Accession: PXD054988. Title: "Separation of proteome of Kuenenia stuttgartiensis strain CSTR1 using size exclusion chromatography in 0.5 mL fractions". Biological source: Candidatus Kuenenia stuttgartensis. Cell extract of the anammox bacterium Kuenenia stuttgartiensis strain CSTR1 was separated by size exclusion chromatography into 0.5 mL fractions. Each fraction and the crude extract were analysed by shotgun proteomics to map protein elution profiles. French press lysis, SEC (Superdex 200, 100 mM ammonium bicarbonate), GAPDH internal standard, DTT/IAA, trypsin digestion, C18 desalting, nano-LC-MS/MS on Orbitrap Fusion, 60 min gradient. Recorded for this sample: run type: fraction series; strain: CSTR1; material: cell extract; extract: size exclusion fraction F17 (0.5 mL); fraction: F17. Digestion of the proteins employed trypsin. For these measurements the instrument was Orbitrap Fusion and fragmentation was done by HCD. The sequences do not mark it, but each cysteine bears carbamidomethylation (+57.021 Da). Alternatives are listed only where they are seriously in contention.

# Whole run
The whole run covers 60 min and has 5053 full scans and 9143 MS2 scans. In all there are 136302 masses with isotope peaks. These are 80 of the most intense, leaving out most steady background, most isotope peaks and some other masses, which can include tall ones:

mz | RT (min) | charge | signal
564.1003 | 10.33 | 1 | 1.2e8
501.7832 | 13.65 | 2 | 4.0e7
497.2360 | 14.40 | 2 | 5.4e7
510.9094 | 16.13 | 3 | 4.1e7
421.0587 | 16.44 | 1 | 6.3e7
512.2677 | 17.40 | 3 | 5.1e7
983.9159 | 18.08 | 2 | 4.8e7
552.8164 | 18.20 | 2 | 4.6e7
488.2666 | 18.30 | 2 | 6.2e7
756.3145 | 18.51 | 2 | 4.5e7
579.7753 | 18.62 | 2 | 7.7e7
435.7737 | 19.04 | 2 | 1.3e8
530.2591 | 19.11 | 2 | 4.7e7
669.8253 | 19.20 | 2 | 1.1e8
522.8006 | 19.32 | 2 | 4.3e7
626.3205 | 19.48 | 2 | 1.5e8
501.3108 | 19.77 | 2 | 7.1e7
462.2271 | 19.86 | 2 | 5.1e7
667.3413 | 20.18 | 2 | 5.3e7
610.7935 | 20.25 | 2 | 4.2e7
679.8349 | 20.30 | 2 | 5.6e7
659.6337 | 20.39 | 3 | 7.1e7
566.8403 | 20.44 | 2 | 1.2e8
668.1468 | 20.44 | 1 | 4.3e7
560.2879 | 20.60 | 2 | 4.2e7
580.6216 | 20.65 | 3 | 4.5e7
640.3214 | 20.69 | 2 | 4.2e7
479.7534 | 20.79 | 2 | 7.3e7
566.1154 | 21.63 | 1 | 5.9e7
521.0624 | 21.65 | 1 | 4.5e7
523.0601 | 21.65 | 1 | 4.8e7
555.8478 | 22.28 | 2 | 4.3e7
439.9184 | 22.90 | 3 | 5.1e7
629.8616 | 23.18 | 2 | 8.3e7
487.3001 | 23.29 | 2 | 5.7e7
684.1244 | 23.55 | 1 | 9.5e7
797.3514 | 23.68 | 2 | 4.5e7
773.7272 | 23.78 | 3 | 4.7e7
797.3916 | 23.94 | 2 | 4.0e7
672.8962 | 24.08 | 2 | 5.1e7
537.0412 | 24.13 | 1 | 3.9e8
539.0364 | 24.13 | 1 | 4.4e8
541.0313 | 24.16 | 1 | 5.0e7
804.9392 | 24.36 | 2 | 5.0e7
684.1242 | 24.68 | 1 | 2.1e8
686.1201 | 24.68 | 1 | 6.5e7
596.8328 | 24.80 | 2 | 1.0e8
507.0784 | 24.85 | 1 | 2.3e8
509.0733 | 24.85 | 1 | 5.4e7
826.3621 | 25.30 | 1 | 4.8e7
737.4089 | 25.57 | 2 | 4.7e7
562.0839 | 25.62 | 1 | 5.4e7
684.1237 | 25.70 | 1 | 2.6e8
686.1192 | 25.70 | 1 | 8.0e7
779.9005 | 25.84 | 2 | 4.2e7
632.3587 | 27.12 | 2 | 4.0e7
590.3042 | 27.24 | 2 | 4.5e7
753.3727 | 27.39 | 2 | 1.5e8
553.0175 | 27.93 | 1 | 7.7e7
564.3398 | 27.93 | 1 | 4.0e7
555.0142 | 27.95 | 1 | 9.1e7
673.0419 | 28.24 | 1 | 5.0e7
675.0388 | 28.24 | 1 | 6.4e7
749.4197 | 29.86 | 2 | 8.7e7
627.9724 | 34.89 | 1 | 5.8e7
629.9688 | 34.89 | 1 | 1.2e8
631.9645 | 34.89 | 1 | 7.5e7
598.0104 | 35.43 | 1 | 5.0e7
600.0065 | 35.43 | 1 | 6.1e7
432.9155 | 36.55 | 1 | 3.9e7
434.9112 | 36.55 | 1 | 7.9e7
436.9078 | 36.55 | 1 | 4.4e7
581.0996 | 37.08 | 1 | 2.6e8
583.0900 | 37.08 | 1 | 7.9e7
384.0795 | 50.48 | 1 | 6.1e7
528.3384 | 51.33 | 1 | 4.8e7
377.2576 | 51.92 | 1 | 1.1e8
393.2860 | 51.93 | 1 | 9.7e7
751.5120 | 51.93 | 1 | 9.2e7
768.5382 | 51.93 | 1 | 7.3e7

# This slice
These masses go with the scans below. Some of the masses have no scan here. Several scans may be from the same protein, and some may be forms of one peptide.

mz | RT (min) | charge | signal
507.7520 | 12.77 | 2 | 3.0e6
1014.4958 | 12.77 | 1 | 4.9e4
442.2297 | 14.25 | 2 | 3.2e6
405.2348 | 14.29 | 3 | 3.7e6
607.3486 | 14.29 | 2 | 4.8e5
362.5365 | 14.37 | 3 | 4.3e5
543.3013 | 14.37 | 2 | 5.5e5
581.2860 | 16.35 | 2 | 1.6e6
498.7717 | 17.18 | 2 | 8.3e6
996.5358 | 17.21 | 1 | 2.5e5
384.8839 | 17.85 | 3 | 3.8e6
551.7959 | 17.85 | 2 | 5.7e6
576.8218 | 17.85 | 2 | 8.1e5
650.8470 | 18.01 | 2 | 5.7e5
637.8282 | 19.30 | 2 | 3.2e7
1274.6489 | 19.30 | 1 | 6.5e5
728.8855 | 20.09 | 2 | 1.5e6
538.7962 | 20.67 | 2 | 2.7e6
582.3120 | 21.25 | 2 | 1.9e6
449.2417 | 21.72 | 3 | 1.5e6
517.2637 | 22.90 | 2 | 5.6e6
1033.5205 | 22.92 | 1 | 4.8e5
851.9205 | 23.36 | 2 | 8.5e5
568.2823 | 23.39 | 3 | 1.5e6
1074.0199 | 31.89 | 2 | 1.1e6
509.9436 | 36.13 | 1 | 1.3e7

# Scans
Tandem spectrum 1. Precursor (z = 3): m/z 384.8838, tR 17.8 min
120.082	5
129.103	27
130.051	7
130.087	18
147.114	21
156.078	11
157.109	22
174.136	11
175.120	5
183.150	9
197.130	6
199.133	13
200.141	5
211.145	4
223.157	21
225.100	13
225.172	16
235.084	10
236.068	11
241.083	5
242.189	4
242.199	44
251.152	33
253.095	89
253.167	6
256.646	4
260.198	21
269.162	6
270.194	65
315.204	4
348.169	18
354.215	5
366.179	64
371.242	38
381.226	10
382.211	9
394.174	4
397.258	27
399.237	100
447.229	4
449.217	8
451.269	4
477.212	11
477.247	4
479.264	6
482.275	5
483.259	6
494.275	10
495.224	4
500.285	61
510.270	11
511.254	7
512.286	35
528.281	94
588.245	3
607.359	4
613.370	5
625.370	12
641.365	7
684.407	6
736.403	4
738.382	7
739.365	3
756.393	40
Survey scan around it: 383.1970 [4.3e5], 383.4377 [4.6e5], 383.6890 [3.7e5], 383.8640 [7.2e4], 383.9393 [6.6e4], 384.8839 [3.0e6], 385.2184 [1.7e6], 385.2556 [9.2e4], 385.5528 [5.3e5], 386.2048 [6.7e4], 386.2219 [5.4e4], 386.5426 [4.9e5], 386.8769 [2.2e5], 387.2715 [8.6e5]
Labelled peaks:
ion	m/z
y1 +K	147.114
y2 +L	260.198
y3 +H	397.258
y3 2+	199.133
y4 +D	512.286
y4 2+	256.646
y5 +L	625.370
b2 +RI	270.194
b3 +E	399.237
b4 +E	528.281
b5 +L	641.365
b6 +D	756.393
b7 2+ +H	447.229
y1-H2O	129.103
y1-NH3	130.087
y2-H2O	242.189
y4-H2O	494.275
y5-H2O	607.359
y6-H2O	736.403
b2-NH3	253.167
b3-H2O	381.226
b3-NH3	382.211
b4-H2O	510.270
b4-NH3	511.254
b6-H2O	738.382
b6-NH3	739.365
a2	242.199
a3	371.242
a4	500.285
a5	613.370
internal-HL-CO	223.157
internal-DH-CO	225.100
internal-HL	251.152
internal-DH	253.095
internal-LDH	366.179
internal-LDHL	479.264
internal-ELDH	495.224
Best hit: RIEELDHLK, probability 99%
Protein: Ribose-phosphate pyrophosphokinase (PrsA, Q1Q7H2, Kuenenia stuttgartiensis)

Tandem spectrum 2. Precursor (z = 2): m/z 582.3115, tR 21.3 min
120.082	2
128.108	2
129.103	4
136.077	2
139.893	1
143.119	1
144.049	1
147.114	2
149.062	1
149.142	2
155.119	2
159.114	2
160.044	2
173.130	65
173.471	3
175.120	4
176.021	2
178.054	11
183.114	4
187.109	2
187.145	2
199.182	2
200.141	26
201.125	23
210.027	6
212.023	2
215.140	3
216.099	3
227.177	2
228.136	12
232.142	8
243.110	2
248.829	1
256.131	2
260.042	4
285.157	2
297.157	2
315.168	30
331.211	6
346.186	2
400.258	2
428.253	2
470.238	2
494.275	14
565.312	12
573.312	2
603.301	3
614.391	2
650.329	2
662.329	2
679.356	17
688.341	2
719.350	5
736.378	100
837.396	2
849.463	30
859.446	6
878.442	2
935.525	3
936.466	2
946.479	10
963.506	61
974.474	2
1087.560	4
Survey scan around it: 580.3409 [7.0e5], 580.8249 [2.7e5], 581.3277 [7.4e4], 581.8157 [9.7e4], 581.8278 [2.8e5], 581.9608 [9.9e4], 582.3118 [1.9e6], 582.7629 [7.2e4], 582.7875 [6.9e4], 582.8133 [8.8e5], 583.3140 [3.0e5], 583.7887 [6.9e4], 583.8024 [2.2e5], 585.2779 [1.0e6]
Labelled peaks:
ion	m/z
y1 +R	175.120
y2 +G	232.142
y3 +V	331.211
y4 +Y	494.275
y5 +A	565.312
y6 +N	679.356
y7 +G	736.378
y8 +L	849.463
y9 +N	963.506
b2 +SI	201.125
b3 +N	315.168
b4 +L	428.253
y6-NH3	662.329
y7-NH3	719.350
y9-NH3	946.479
b2-H2O	183.114
b3-H2O	297.157
a2	173.130
a4	400.258
p-H2O 2+	573.312
internal-IN-CO	200.141
internal-IN	228.136
internal-GNA	243.110
internal-NLG	285.157
immonium Y	136.077
Best hit: SINLGNAYVGR, probability 99%
Protein: Ribose-phosphate pyrophosphokinase (PrsA, Q1Q7H2, Kuenenia stuttgartiensis)

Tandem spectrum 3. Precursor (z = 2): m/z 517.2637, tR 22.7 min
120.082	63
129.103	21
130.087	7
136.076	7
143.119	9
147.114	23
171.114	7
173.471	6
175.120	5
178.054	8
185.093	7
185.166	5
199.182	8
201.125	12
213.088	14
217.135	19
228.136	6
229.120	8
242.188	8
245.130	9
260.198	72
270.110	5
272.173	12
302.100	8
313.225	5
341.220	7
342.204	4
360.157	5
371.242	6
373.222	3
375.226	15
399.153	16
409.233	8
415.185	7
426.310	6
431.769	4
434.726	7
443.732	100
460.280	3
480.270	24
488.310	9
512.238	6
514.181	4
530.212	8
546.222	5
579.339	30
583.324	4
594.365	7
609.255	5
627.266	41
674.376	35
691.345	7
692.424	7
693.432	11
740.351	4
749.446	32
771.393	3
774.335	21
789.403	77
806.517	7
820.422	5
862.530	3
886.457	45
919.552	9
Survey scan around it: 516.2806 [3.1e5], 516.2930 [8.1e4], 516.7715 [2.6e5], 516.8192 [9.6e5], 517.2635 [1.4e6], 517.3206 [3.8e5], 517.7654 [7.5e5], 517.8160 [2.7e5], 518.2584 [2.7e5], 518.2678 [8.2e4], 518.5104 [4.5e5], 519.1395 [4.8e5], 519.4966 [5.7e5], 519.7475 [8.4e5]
Labelled peaks:
ion	m/z
y1 +K	147.114
y2 +L	260.198
y3 +D	375.226
y4 +I	488.310
y6 +GE	674.376
y7 +D	789.403
y8 +P	886.457
y8 2+	443.732
b2 +FP	245.130
b3 +D	360.157
b5 +GE	546.222
b7 +ID	774.335
y1-H2O	129.103
y1-NH3	130.087
y2-H2O	242.188
y7-H2O	771.393
y8-H2O 2+	434.726
a2	217.135
internal-PD-CO	185.093
internal-PD	213.088
internal-PDG	270.110
internal-DGE	302.100
internal-PDGE	399.153
internal-DGEI	415.185
internal-PDGEI	512.238
internal-PDGEID	627.266
immonium F	120.082
Best hit: FPDGEIDLK, probability 99%
Protein: Ribose-phosphate pyrophosphokinase (PrsA, Q1Q7H2, Kuenenia stuttgartiensis)
Probable second peptide in the scan: DLLVTAFKK (2+), giving b2 229.120, b3 342.204, y5 594.365, y6 693.432, y7 806.517

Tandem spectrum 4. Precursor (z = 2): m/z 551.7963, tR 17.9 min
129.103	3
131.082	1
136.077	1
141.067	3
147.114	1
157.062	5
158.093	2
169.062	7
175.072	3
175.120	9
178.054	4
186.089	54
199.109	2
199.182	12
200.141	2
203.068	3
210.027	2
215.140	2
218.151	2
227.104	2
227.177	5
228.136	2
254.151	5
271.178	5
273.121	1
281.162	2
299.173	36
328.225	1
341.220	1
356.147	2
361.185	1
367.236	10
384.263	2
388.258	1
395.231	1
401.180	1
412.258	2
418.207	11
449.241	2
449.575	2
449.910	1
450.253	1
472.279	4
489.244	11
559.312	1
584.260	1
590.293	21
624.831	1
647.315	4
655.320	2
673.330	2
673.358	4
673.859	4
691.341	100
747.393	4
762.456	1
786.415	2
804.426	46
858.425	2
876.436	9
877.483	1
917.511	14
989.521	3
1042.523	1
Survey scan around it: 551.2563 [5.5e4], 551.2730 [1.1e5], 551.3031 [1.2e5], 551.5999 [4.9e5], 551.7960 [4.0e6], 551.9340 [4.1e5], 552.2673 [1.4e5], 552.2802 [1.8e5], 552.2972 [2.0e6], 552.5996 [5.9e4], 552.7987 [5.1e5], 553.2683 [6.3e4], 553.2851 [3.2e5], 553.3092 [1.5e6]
Labelled peaks:
ion	m/z
y1 +R	175.120
y3 +AD	361.185
y4 +G	418.207
y5 +A	489.244
y6 +T	590.293
y7 +T	691.341
y8 +I	804.426
y9 +L	917.511
b2 +AN	186.089
b3 +L	299.173
b4 +I	412.258
y2-NH3	273.121
y4-NH3	401.180
y7-H2O	673.330
y8-H2O	786.415
y9-H2O 2+	450.253
b2-NH3	169.062
b3-H2O	281.162
b4-NH3	395.231
a2	158.093
a3	271.178
a4	384.263
internal-LI-CO	199.182
internal-NL-CO	200.141
internal-IT	215.140
internal-LI	227.177
internal-NL	228.136
internal-LIT	328.225
internal-NLI	341.220
Best hit: ANLITTAGADR, probability 99%
Protein: Ribose-phosphate pyrophosphokinase (PrsA, Q1Q7H2, Kuenenia stuttgartiensis)

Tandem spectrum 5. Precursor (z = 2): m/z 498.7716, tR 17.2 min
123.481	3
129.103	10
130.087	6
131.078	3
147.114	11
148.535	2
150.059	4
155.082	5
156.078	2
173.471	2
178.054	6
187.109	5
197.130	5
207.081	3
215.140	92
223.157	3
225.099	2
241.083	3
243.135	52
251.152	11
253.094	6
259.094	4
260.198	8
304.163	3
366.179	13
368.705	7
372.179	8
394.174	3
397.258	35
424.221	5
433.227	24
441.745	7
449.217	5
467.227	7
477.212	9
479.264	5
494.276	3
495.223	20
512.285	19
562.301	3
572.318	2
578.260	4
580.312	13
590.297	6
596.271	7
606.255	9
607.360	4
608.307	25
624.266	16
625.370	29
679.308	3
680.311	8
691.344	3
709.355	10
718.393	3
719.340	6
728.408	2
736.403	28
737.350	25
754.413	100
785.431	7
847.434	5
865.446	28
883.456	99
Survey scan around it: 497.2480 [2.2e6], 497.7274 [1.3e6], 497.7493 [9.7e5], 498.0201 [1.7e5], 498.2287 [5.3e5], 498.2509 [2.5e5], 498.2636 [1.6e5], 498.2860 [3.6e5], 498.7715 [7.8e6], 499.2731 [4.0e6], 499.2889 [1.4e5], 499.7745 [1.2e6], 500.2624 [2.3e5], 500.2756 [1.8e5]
Compared with scan 1, the neutral mass is about 156.10 Da lighter. The peaks in common include that scan's y1, y2, y3, y4 and y5. Shifted by that mass: that scan's b3 to 243.135 (b2 here), b4 to 372.179 (b3 here).
Labelled peaks:
ion	m/z
y1 +K	147.114
y2 +L	260.198
y3 +H	397.258
y4 +D	512.285
y5 +L	625.370
y6 +E	754.413
y7 +E	883.456
b2 +IE	243.135
b3 +E	372.179
b6 +LDH	737.350
y1-H2O	129.103
y1-NH3	130.087
y4-H2O	494.276
y5-H2O	607.360
y6-H2O	736.403
y6-H2O 2+	368.705
y7-H2O	865.446
y7-H2O 2+	433.227
b6-H2O	719.340
a2	215.140
a6	709.355
internal-HL-CO	223.157
internal-DH-CO	225.099
internal-EE-H2O	241.083
internal-HL	251.152
internal-DH	253.094
internal-EE	259.094
internal-LDH	366.179
internal-LDHL	479.264
internal-ELDH	495.223
Best hit: IEELDHLK, probability 99%
Protein: Ribose-phosphate pyrophosphokinase (PrsA, Q1Q7H2, Kuenenia stuttgartiensis)

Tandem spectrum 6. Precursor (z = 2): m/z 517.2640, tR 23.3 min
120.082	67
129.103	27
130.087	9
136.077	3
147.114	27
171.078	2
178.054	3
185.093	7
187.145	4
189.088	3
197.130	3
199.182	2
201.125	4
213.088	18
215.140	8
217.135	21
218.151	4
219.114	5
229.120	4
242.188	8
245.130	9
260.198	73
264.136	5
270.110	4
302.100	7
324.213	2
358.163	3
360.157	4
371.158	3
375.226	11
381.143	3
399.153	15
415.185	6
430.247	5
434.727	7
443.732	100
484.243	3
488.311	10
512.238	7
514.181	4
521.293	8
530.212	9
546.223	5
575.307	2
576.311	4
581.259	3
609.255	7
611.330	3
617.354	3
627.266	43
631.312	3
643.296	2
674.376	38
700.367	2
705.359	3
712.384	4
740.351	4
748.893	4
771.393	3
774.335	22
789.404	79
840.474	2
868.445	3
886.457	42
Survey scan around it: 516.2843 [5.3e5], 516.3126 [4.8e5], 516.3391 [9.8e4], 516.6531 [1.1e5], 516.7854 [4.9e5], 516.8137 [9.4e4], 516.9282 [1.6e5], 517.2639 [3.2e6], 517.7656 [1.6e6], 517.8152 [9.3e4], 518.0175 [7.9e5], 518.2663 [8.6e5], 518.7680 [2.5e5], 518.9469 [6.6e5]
Same precursor as scan 3. The peaks in common include that scan's y1, y2, y3, y4, y6, y7, y8 and y8 2+.
Labelled peaks:
ion	m/z
y1 +K	147.114
y2 +L	260.198
y3 +D	375.226
y4 +I	488.311
y5 +E	617.354
y6 +G	674.376
y7 +D	789.404
y8 +P	886.457
y8 2+	443.732
b2 +FP	245.130
b3 +D	360.157
b5 +GE	546.223
b7 +ID	774.335
y1-H2O	129.103
y1-NH3	130.087
y2-H2O	242.188
y7-H2O	771.393
y8-H2O	868.445
y8-H2O 2+	434.727
a2	217.135
internal-PD-CO	185.093
internal-ID-CO	201.125
internal-PD	213.088
internal-ID	229.120
internal-PDG	270.110
internal-DGE	302.100
internal-EID	358.163
internal-PDGE	399.153
internal-DGEI	415.185
internal-PDGEI	512.238
internal-PDGEID	627.266
immonium F	120.082
Best hit: FPDGEIDLK, probability 99%
Protein: Ribose-phosphate pyrophosphokinase (PrsA, Q1Q7H2, Kuenenia stuttgartiensis)

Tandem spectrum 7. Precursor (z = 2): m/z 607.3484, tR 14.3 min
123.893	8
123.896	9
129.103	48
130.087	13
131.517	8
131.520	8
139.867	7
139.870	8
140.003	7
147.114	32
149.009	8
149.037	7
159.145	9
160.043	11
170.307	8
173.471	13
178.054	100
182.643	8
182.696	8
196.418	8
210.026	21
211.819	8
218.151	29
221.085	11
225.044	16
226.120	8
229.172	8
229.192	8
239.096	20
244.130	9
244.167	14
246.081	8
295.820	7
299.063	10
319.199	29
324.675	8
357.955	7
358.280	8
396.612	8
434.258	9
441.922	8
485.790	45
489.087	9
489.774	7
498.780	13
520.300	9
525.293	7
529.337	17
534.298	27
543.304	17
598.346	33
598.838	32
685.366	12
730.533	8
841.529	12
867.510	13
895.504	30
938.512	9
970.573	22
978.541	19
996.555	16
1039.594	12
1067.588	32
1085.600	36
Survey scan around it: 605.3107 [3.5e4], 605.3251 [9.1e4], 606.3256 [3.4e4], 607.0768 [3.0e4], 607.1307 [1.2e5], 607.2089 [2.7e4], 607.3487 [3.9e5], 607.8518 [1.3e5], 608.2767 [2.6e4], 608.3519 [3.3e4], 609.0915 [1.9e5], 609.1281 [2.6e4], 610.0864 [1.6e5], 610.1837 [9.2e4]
Labelled peaks:
ion	m/z
y1 +K	147.114
y2 +A	218.151
y3 +T	319.199
y5 +PI	529.337
y8 +GRV	841.529
y9 +E	970.573
y9 2+	485.790
y10 +D	1085.600
y10 2+	543.304
b2 +KD	244.130
b6	685.366
b8 +PI	895.504
b9 +T	996.555
b9 2+	498.780
b10 +A	1067.588
b10 2+	534.298
y1-H2O	129.103
y1-NH3	130.087
b2-H2O	226.120
b9-H2O	978.541
b9-H2O 2+	489.774
b10-H2O 2+	525.293
a8	867.510
a10	1039.594
p-H2O 2+	598.346
p-NH3 2+	598.838
Best hit: KDEGRVPITAK, probability 99%
Protein: Ribose-phosphate pyrophosphokinase (PrsA, Q1Q7H2, Kuenenia stuttgartiensis)

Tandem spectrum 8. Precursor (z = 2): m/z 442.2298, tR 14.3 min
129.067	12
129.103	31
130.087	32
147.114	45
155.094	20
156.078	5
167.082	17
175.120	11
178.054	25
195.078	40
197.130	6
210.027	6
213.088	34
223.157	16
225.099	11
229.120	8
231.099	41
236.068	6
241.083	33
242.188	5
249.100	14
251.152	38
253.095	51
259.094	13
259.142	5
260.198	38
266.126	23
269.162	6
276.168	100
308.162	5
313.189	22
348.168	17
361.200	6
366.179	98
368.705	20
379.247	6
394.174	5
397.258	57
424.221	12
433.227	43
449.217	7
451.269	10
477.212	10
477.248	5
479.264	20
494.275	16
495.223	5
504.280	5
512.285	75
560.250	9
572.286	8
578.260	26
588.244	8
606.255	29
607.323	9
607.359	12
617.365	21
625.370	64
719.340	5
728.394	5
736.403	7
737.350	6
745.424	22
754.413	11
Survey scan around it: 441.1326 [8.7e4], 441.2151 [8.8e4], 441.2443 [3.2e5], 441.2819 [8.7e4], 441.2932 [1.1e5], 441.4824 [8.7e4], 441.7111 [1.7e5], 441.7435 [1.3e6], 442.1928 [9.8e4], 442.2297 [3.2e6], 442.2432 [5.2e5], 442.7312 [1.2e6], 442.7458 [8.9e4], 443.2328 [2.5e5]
Against scan 5, this peptide measures about 113.08 Da lighter. Recurring here: scan 5's y1, y2, y3, y4, y5 and y6. Moved by the same mass: that scan's b3 to 259.094 (b2 here).
Labelled peaks:
ion	m/z
y1 +K	147.114
y2 +L	260.198
y3 +H	397.258
y4 +D	512.285
y5 +L	625.370
y5 2+	313.189
y6 +E	754.413
b2 +EE	259.094
b6	737.350
y1-H2O	129.103
y1-NH3	130.087
y2-H2O	242.188
y3-H2O	379.247
y4-H2O	494.275
y5-H2O	607.359
y6-H2O	736.403
y6-H2O 2+	368.705
b2-H2O	241.083
b5-H2O	606.255
b6-H2O	719.340
a2	231.099
p-H2O 2+	433.227
internal-HL-CO	223.157
internal-DH-CO	225.099
internal-LD	229.120
internal-HL	251.152
internal-DH	253.095
internal-LDH	366.179
internal-LDHL	479.264
internal-ELDH	495.223
Best hit: EELDHLK, probability 99%
Protein: Ribose-phosphate pyrophosphokinase (PrsA, Q1Q7H2, Kuenenia stuttgartiensis)

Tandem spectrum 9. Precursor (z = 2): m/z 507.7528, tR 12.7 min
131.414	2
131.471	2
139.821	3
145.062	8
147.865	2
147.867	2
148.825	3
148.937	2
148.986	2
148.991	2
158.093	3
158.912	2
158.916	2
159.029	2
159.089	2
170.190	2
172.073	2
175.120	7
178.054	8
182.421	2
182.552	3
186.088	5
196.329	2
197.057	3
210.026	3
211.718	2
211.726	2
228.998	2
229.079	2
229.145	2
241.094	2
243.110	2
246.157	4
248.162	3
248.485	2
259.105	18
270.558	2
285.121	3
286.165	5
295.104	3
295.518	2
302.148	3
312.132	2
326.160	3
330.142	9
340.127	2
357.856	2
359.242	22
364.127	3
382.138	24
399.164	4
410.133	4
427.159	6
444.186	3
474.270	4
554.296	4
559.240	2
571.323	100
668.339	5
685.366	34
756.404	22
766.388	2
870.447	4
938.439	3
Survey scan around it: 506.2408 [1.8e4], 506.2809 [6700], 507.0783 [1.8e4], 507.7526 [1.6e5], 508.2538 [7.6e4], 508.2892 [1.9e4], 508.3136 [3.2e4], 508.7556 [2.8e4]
Labelled peaks:
ion	m/z
y1 +R	175.120
y2 +A	246.157
y3 +L	359.242
y4 +D	474.270
y5 +P	571.323
y5 2+	286.165
y6 +N	685.366
y7 +A	756.404
y8 +N	870.447
b2 +SG	145.062
b3 +N	259.105
b4 +A	330.142
b5 +N	444.186
y1-NH3	158.093
y5-NH3	554.296
y6-NH3	668.339
b3-H2O	241.094
b4-H2O	312.132
b5-NH3	427.159
a4	302.148
internal-GN	172.073
internal-NA	186.088
internal-GNA	243.110
Best hit: SGNANPDLAR, probability 99%
Protein: Ribose-phosphate pyrophosphokinase (PrsA, Q1Q7H2, Kuenenia stuttgartiensis)

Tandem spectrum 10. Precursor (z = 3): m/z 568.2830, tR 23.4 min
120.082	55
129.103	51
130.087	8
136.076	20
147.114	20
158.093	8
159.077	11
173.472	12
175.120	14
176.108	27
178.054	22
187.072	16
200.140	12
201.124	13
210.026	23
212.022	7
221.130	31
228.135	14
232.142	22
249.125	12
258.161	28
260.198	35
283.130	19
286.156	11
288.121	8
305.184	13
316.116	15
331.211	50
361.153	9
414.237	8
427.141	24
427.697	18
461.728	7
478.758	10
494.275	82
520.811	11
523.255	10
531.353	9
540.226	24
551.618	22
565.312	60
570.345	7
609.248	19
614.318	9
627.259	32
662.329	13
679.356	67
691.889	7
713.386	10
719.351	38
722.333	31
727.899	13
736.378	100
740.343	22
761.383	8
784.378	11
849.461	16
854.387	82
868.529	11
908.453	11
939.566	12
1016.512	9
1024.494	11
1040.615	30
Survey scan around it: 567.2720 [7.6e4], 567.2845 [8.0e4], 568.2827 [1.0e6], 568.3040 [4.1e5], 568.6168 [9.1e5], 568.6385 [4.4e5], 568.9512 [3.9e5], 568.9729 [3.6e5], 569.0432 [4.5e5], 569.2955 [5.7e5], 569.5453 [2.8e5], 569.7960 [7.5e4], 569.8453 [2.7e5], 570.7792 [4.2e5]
Relative to scan 2, this peptide measures about 539.22 Da heavier. Shared peaks include that scan's y1, y2, y3, y4, y5, y6, y7 and y8. Shifted by that mass: scan 2's b2 to 740.343 (b6 here), b3 to 854.387 (b7 here).
Labelled peaks:
ion	m/z
y1 +R	175.120
y2 +G	232.142
y3 +V	331.211
y4 +Y	494.275
y5 +A	565.312
y6 +N	679.356
y7 +G	736.378
y8 +L	849.461
b3 +CEH	427.141
b4 +L	540.226
b5 +S	627.259
b6 +I	740.343
b7 +N	854.387
b7 2+	427.697
b9 +LG	1024.494
y1-NH3	158.093
y6-NH3	662.329
y7-NH3	719.351
b5-H2O	609.248
b6-H2O	722.333
internal-IN-CO	200.140
internal-LS	201.124
internal-IN	228.135
immonium Y	136.076
Best hit: CEHLSINLGNAYVGR, probability 99%
Protein: Ribose-phosphate pyrophosphokinase (PrsA, Q1Q7H2, Kuenenia stuttgartiensis)

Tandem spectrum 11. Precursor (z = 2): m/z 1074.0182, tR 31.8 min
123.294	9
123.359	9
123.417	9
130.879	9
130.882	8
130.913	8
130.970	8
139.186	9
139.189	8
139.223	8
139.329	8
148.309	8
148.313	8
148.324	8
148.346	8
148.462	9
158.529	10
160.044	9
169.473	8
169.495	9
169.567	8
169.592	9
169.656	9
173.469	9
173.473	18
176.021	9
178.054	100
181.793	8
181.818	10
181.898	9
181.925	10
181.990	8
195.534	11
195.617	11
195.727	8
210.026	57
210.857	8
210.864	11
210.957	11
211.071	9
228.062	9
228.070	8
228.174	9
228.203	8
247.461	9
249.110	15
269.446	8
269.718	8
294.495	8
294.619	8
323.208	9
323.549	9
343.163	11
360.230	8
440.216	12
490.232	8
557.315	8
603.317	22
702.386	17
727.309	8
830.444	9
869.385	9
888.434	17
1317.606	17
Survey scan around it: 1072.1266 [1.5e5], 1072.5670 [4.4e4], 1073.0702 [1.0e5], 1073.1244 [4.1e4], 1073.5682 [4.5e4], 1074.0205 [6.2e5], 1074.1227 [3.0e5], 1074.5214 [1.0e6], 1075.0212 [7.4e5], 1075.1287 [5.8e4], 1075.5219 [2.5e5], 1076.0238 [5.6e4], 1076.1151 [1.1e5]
Labelled peaks:
ion	m/z
y2 +TE	249.110
y8	888.434
y12	1317.606
b4	343.163
b5 +F	490.232
b6 +L	603.317
b7 +V	702.386
b8 +Q	830.444
Best hit: GADVFLVQPTCAPVNESLTE, probability 90%
Protein: Ribose-phosphate pyrophosphokinase (PrsA, Q1Q7H2, Kuenenia stuttgartiensis)

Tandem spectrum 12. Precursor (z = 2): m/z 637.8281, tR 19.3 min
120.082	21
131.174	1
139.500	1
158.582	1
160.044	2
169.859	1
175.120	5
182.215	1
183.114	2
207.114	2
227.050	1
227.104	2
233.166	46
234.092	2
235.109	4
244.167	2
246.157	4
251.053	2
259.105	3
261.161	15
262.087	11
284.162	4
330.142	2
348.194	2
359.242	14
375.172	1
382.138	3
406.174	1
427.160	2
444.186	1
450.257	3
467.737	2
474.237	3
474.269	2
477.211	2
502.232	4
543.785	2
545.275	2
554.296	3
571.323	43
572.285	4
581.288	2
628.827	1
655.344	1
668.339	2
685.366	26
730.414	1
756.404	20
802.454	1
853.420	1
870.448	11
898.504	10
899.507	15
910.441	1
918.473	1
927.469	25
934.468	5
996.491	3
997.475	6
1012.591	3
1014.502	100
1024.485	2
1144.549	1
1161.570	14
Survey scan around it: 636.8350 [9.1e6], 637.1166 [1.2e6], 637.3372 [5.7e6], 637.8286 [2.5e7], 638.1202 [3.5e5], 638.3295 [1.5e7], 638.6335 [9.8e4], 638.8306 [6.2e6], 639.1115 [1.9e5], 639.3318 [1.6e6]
Relative to scan 9, this peptide measures about 260.15 Da heavier. Recurring here: that scan's y1, y2, y3, y4, y5, y6, y7 and y8.
Labelled peaks:
ion	m/z
y1 +R	175.120
y2 +A	246.157
y3 +L	359.242
y4 +D	474.269
y5 +P	571.323
y6 +N	685.366
y7 +A	756.404
y8 +N	870.448
y9 +G	927.469
y10 +S	1014.502
y11 +F	1161.570
y11 2+	581.288
b2 +IF	261.161
b3 +S	348.194
y5-NH3	554.296
y6-NH3	668.339
y8-NH3	853.420
y9-NH3	910.441
y10-H2O	996.491
y10-NH3	997.475
y11-NH3	1144.549
b5-NH3	502.232
b6-H2O	572.285
a2	233.166
p-H2O 2+	628.827
internal-FS-CO	207.114
internal-FS	235.109
internal-SGN	259.105
internal-SGNA	330.142
internal-FSGN	406.174
immonium F	120.082
Best hit: IFSGNANPDLAR, probability 99%
Protein: Ribose-phosphate pyrophosphokinase (PrsA, Q1Q7H2, Kuenenia stuttgartiensis)

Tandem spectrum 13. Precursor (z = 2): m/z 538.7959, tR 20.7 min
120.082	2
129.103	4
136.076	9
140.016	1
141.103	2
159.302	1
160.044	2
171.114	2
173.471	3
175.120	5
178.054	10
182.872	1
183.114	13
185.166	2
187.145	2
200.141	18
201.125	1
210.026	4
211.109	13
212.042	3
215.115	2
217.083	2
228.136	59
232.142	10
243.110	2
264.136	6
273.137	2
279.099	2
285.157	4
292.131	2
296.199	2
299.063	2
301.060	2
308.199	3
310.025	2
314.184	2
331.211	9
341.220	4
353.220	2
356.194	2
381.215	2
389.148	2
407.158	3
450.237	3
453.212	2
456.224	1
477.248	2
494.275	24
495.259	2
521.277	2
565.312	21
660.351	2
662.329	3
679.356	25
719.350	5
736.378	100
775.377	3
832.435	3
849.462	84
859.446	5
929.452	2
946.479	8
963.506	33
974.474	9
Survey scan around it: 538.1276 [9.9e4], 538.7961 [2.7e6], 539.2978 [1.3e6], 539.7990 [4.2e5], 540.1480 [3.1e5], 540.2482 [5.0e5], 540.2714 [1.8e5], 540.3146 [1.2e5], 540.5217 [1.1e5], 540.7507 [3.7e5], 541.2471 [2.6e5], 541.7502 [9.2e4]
Relative to scan 2, this peptide measures about 87.03 Da lighter. The peaks in common include that scan's y2, y3, y4, y5, y6, y7, y8 and y9. Moved by the same mass: scan 2's b3 to 228.136 (b2 here), b4 to 341.220 (b3 here).
Labelled peaks:
ion	m/z
y1 +R	175.120
y2 +G	232.142
y3 +V	331.211
y4 +Y	494.275
y5 +A	565.312
y6 +N	679.356
y7 +G	736.378
y8 +L	849.462
y9 +N	963.506
b2 +IN	228.136
b3 +L	341.220
y2-NH3	215.115
y3-NH3	314.184
y4-NH3	477.248
y6-NH3	662.329
y7-NH3	719.350
y8-NH3	832.435
y9-NH3	946.479
b2-NH3	211.109
b4-NH3	381.215
b5-NH3	495.259
a2	200.141
internal-LG	171.114
internal-GNA	243.110
internal-NLG	285.157
internal-LGNA	356.194
immonium Y	136.076
Best hit: INLGNAYVGR, probability 99%
Protein: Ribose-phosphate pyrophosphokinase (PrsA, Q1Q7H2, Kuenenia stuttgartiensis)

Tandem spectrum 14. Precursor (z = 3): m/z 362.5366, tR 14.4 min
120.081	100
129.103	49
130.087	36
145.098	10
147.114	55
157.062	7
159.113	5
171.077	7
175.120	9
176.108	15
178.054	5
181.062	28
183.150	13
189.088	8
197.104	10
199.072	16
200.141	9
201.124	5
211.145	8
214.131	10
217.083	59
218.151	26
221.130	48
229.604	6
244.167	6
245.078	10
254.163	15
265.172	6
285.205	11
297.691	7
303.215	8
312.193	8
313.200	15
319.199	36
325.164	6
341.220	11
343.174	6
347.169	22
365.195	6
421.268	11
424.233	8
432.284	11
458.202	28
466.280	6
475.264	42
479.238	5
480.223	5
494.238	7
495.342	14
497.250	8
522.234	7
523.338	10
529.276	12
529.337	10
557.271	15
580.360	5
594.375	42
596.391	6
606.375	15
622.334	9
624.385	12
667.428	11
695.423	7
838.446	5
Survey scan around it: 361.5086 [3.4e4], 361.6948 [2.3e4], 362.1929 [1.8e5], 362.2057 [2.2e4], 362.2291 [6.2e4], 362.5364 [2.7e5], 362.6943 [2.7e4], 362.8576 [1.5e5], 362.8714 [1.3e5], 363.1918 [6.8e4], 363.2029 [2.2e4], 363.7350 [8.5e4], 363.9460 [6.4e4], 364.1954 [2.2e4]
Relative to scan 7, the neutral mass is about 128.09 Da lighter. The peaks in common include that scan's y1, y2, y3 and y5. Moved by the same mass: that scan's b6 to 557.271 (b5 here).
Labelled peaks:
ion	m/z
y1 +K	147.114
y2 +A	218.151
y3 +T	319.199
y4 +I	432.284
y5 +P	529.337
y5 2+	265.172
y8 2+ +GRV	421.268
b2 +DE	245.078
b4 +GR	458.202
b4 2+	229.604
b5 +V	557.271
y1-H2O	129.103
y1-NH3	130.087
y2-H2O	200.141
y2-NH3	201.124
a2	217.083
a5	529.276
internal-PIT	312.193
internal-GRV	313.200
internal-EGR-H2O	325.164
internal-EGR	343.174
Best hit: DEGRVPITAK, probability 99%
Protein: Ribose-phosphate pyrophosphokinase (PrsA, Q1Q7H2, Kuenenia stuttgartiensis)

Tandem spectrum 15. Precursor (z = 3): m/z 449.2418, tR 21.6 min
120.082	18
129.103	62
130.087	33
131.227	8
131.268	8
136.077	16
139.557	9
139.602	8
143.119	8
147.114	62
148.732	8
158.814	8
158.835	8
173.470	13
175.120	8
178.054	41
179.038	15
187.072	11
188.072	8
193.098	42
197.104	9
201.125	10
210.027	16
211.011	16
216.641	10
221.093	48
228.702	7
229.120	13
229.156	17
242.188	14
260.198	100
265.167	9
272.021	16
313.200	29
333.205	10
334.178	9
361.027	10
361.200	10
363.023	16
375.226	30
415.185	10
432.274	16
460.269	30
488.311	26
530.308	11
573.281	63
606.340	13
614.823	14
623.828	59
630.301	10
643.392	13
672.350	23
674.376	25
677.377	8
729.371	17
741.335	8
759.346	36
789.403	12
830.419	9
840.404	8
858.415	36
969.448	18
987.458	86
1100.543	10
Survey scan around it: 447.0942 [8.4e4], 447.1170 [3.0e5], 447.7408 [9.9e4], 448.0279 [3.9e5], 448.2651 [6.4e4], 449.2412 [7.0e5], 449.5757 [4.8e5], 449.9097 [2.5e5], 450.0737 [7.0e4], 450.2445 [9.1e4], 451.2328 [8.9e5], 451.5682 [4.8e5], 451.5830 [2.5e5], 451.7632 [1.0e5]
Compared with scan 6, this peptide measures about 312.19 Da heavier. Shared peaks include that scan's y1, y2, y3, y4, y6 and y7. Shifted by that mass: that scan's b3 to 672.350 (b6 here), b5 to 858.415 (b8 here).
Labelled peaks:
ion	m/z
y1 +K	147.114
y2 +L	260.198
y3 +D	375.226
y4 +I	488.311
y6 +GE	674.376
y7 +D	789.403
y11 2+	623.828
b3 +VGR	313.200
b4 +F	460.269
b6 +PD	672.350
b7 +G	729.371
b8 +E	858.415
y1-NH3	130.087
y2-H2O	242.188
y11-H2O 2+	614.823
b8-H2O	840.404
a2	129.103
a4	432.274
a8	830.419
internal-GE	187.072
internal-ID-CO	201.125
internal-ID	229.120
internal-GRF	361.200
internal-DGEI	415.185
immonium F	120.082
Best hit: VGRFPDGEIDLK, probability 99%
Protein: Ribose-phosphate pyrophosphokinase (PrsA, Q1Q7H2, Kuenenia stuttgartiensis)

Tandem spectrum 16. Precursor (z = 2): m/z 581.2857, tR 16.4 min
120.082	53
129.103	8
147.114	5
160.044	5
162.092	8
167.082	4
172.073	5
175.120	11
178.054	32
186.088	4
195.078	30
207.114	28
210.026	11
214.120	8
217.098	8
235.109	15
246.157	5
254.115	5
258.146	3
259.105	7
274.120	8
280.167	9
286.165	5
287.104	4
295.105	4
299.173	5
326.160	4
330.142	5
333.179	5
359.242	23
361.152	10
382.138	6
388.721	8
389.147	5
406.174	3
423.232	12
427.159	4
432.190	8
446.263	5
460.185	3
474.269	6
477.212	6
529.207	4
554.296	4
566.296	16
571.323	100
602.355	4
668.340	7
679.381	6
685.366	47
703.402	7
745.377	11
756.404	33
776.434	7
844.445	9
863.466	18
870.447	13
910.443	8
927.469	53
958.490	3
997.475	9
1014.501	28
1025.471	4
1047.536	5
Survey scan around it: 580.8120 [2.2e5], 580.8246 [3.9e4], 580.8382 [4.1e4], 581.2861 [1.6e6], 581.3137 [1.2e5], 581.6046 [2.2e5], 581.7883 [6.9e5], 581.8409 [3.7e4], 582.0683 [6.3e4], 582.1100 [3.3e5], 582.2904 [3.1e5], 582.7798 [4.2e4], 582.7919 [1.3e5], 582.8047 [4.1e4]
Relative to scan 12, the neutral mass is about 113.08 Da lighter. Shared peaks include that scan's y3, y4, y5, y6, y7, y8, y9 and y10. Moved by the same mass: scan 12's b3 to 235.109 (b2 here).
Labelled peaks:
ion	m/z
y1 +R	175.120
y2 +A	246.157
y3 +L	359.242
y4 +D	474.269
y5 +P	571.323
y5 2+	286.165
y6 +N	685.366
y7 +A	756.404
y8 +N	870.447
y9 +G	927.469
y10 +S	1014.501
b2 +FS	235.109
b4 +GN	406.174
b5 +A	477.212
y5-NH3	554.296
y6-NH3	668.340
y9-NH3	910.443
y10-NH3	997.475
b2-H2O	217.098
b3-H2O	274.120
b4-NH3	389.147
b5-NH3	460.185
a2	207.114
internal-GN	172.073
internal-NA	186.088
internal-SGN	259.105
internal-SGNA	330.142
immonium F	120.082
Best hit: FSGNANPDLAR, probability 99%
Protein: Ribose-phosphate pyrophosphokinase (PrsA, Q1Q7H2, Kuenenia stuttgartiensis)

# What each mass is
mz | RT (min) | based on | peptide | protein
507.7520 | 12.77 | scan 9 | SGNANPDLAR | PrsA
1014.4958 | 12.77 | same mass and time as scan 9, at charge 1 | SGNANPDLAR | PrsA
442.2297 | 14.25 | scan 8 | EELDHLK | PrsA
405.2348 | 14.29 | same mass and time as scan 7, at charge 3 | KDEGRVPITAK | PrsA
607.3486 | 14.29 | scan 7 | KDEGRVPITAK | PrsA
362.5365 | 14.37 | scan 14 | DEGRVPITAK | PrsA
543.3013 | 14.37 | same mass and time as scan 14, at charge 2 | DEGRVPITAK | PrsA
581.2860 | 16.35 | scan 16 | FSGNANPDLAR | PrsA
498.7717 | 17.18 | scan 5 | IEELDHLK | PrsA
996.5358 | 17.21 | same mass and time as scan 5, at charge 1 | IEELDHLK | PrsA
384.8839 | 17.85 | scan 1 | RIEELDHLK | PrsA
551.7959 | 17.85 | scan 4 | ANLITTAGADR | PrsA
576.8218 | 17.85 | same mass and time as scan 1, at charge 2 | RIEELDHLK | PrsA
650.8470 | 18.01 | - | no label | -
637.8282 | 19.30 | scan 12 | IFSGNANPDLAR | PrsA
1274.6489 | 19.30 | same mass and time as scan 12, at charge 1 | IFSGNANPDLAR | PrsA
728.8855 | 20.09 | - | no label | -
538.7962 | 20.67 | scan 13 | INLGNAYVGR | PrsA
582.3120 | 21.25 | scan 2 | SINLGNAYVGR | PrsA
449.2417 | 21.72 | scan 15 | VGRFPDGEIDLK | PrsA
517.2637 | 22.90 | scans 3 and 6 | FPDGEIDLK | PrsA
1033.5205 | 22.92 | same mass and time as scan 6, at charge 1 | FPDGEIDLK | PrsA
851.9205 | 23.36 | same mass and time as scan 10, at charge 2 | CEHLSINLGNAYVGR | PrsA
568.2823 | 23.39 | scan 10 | CEHLSINLGNAYVGR | PrsA
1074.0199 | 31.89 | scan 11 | GADVFLVQPTCAPVNESLTE | PrsA
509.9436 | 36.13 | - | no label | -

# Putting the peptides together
- Scans 1, 2, 3, 4, 5, 6, 7, 8, 9, 10, 11, 12, 13, 14, 15 and 16: 15 peptides of Ribose-phosphate pyrophosphokinase (PrsA, Q1Q7H2, Kuenenia stuttgartiensis). These scans cover residues 6-26, 29-52, 59-78, 109-119 and 122-132 of its 322 residues.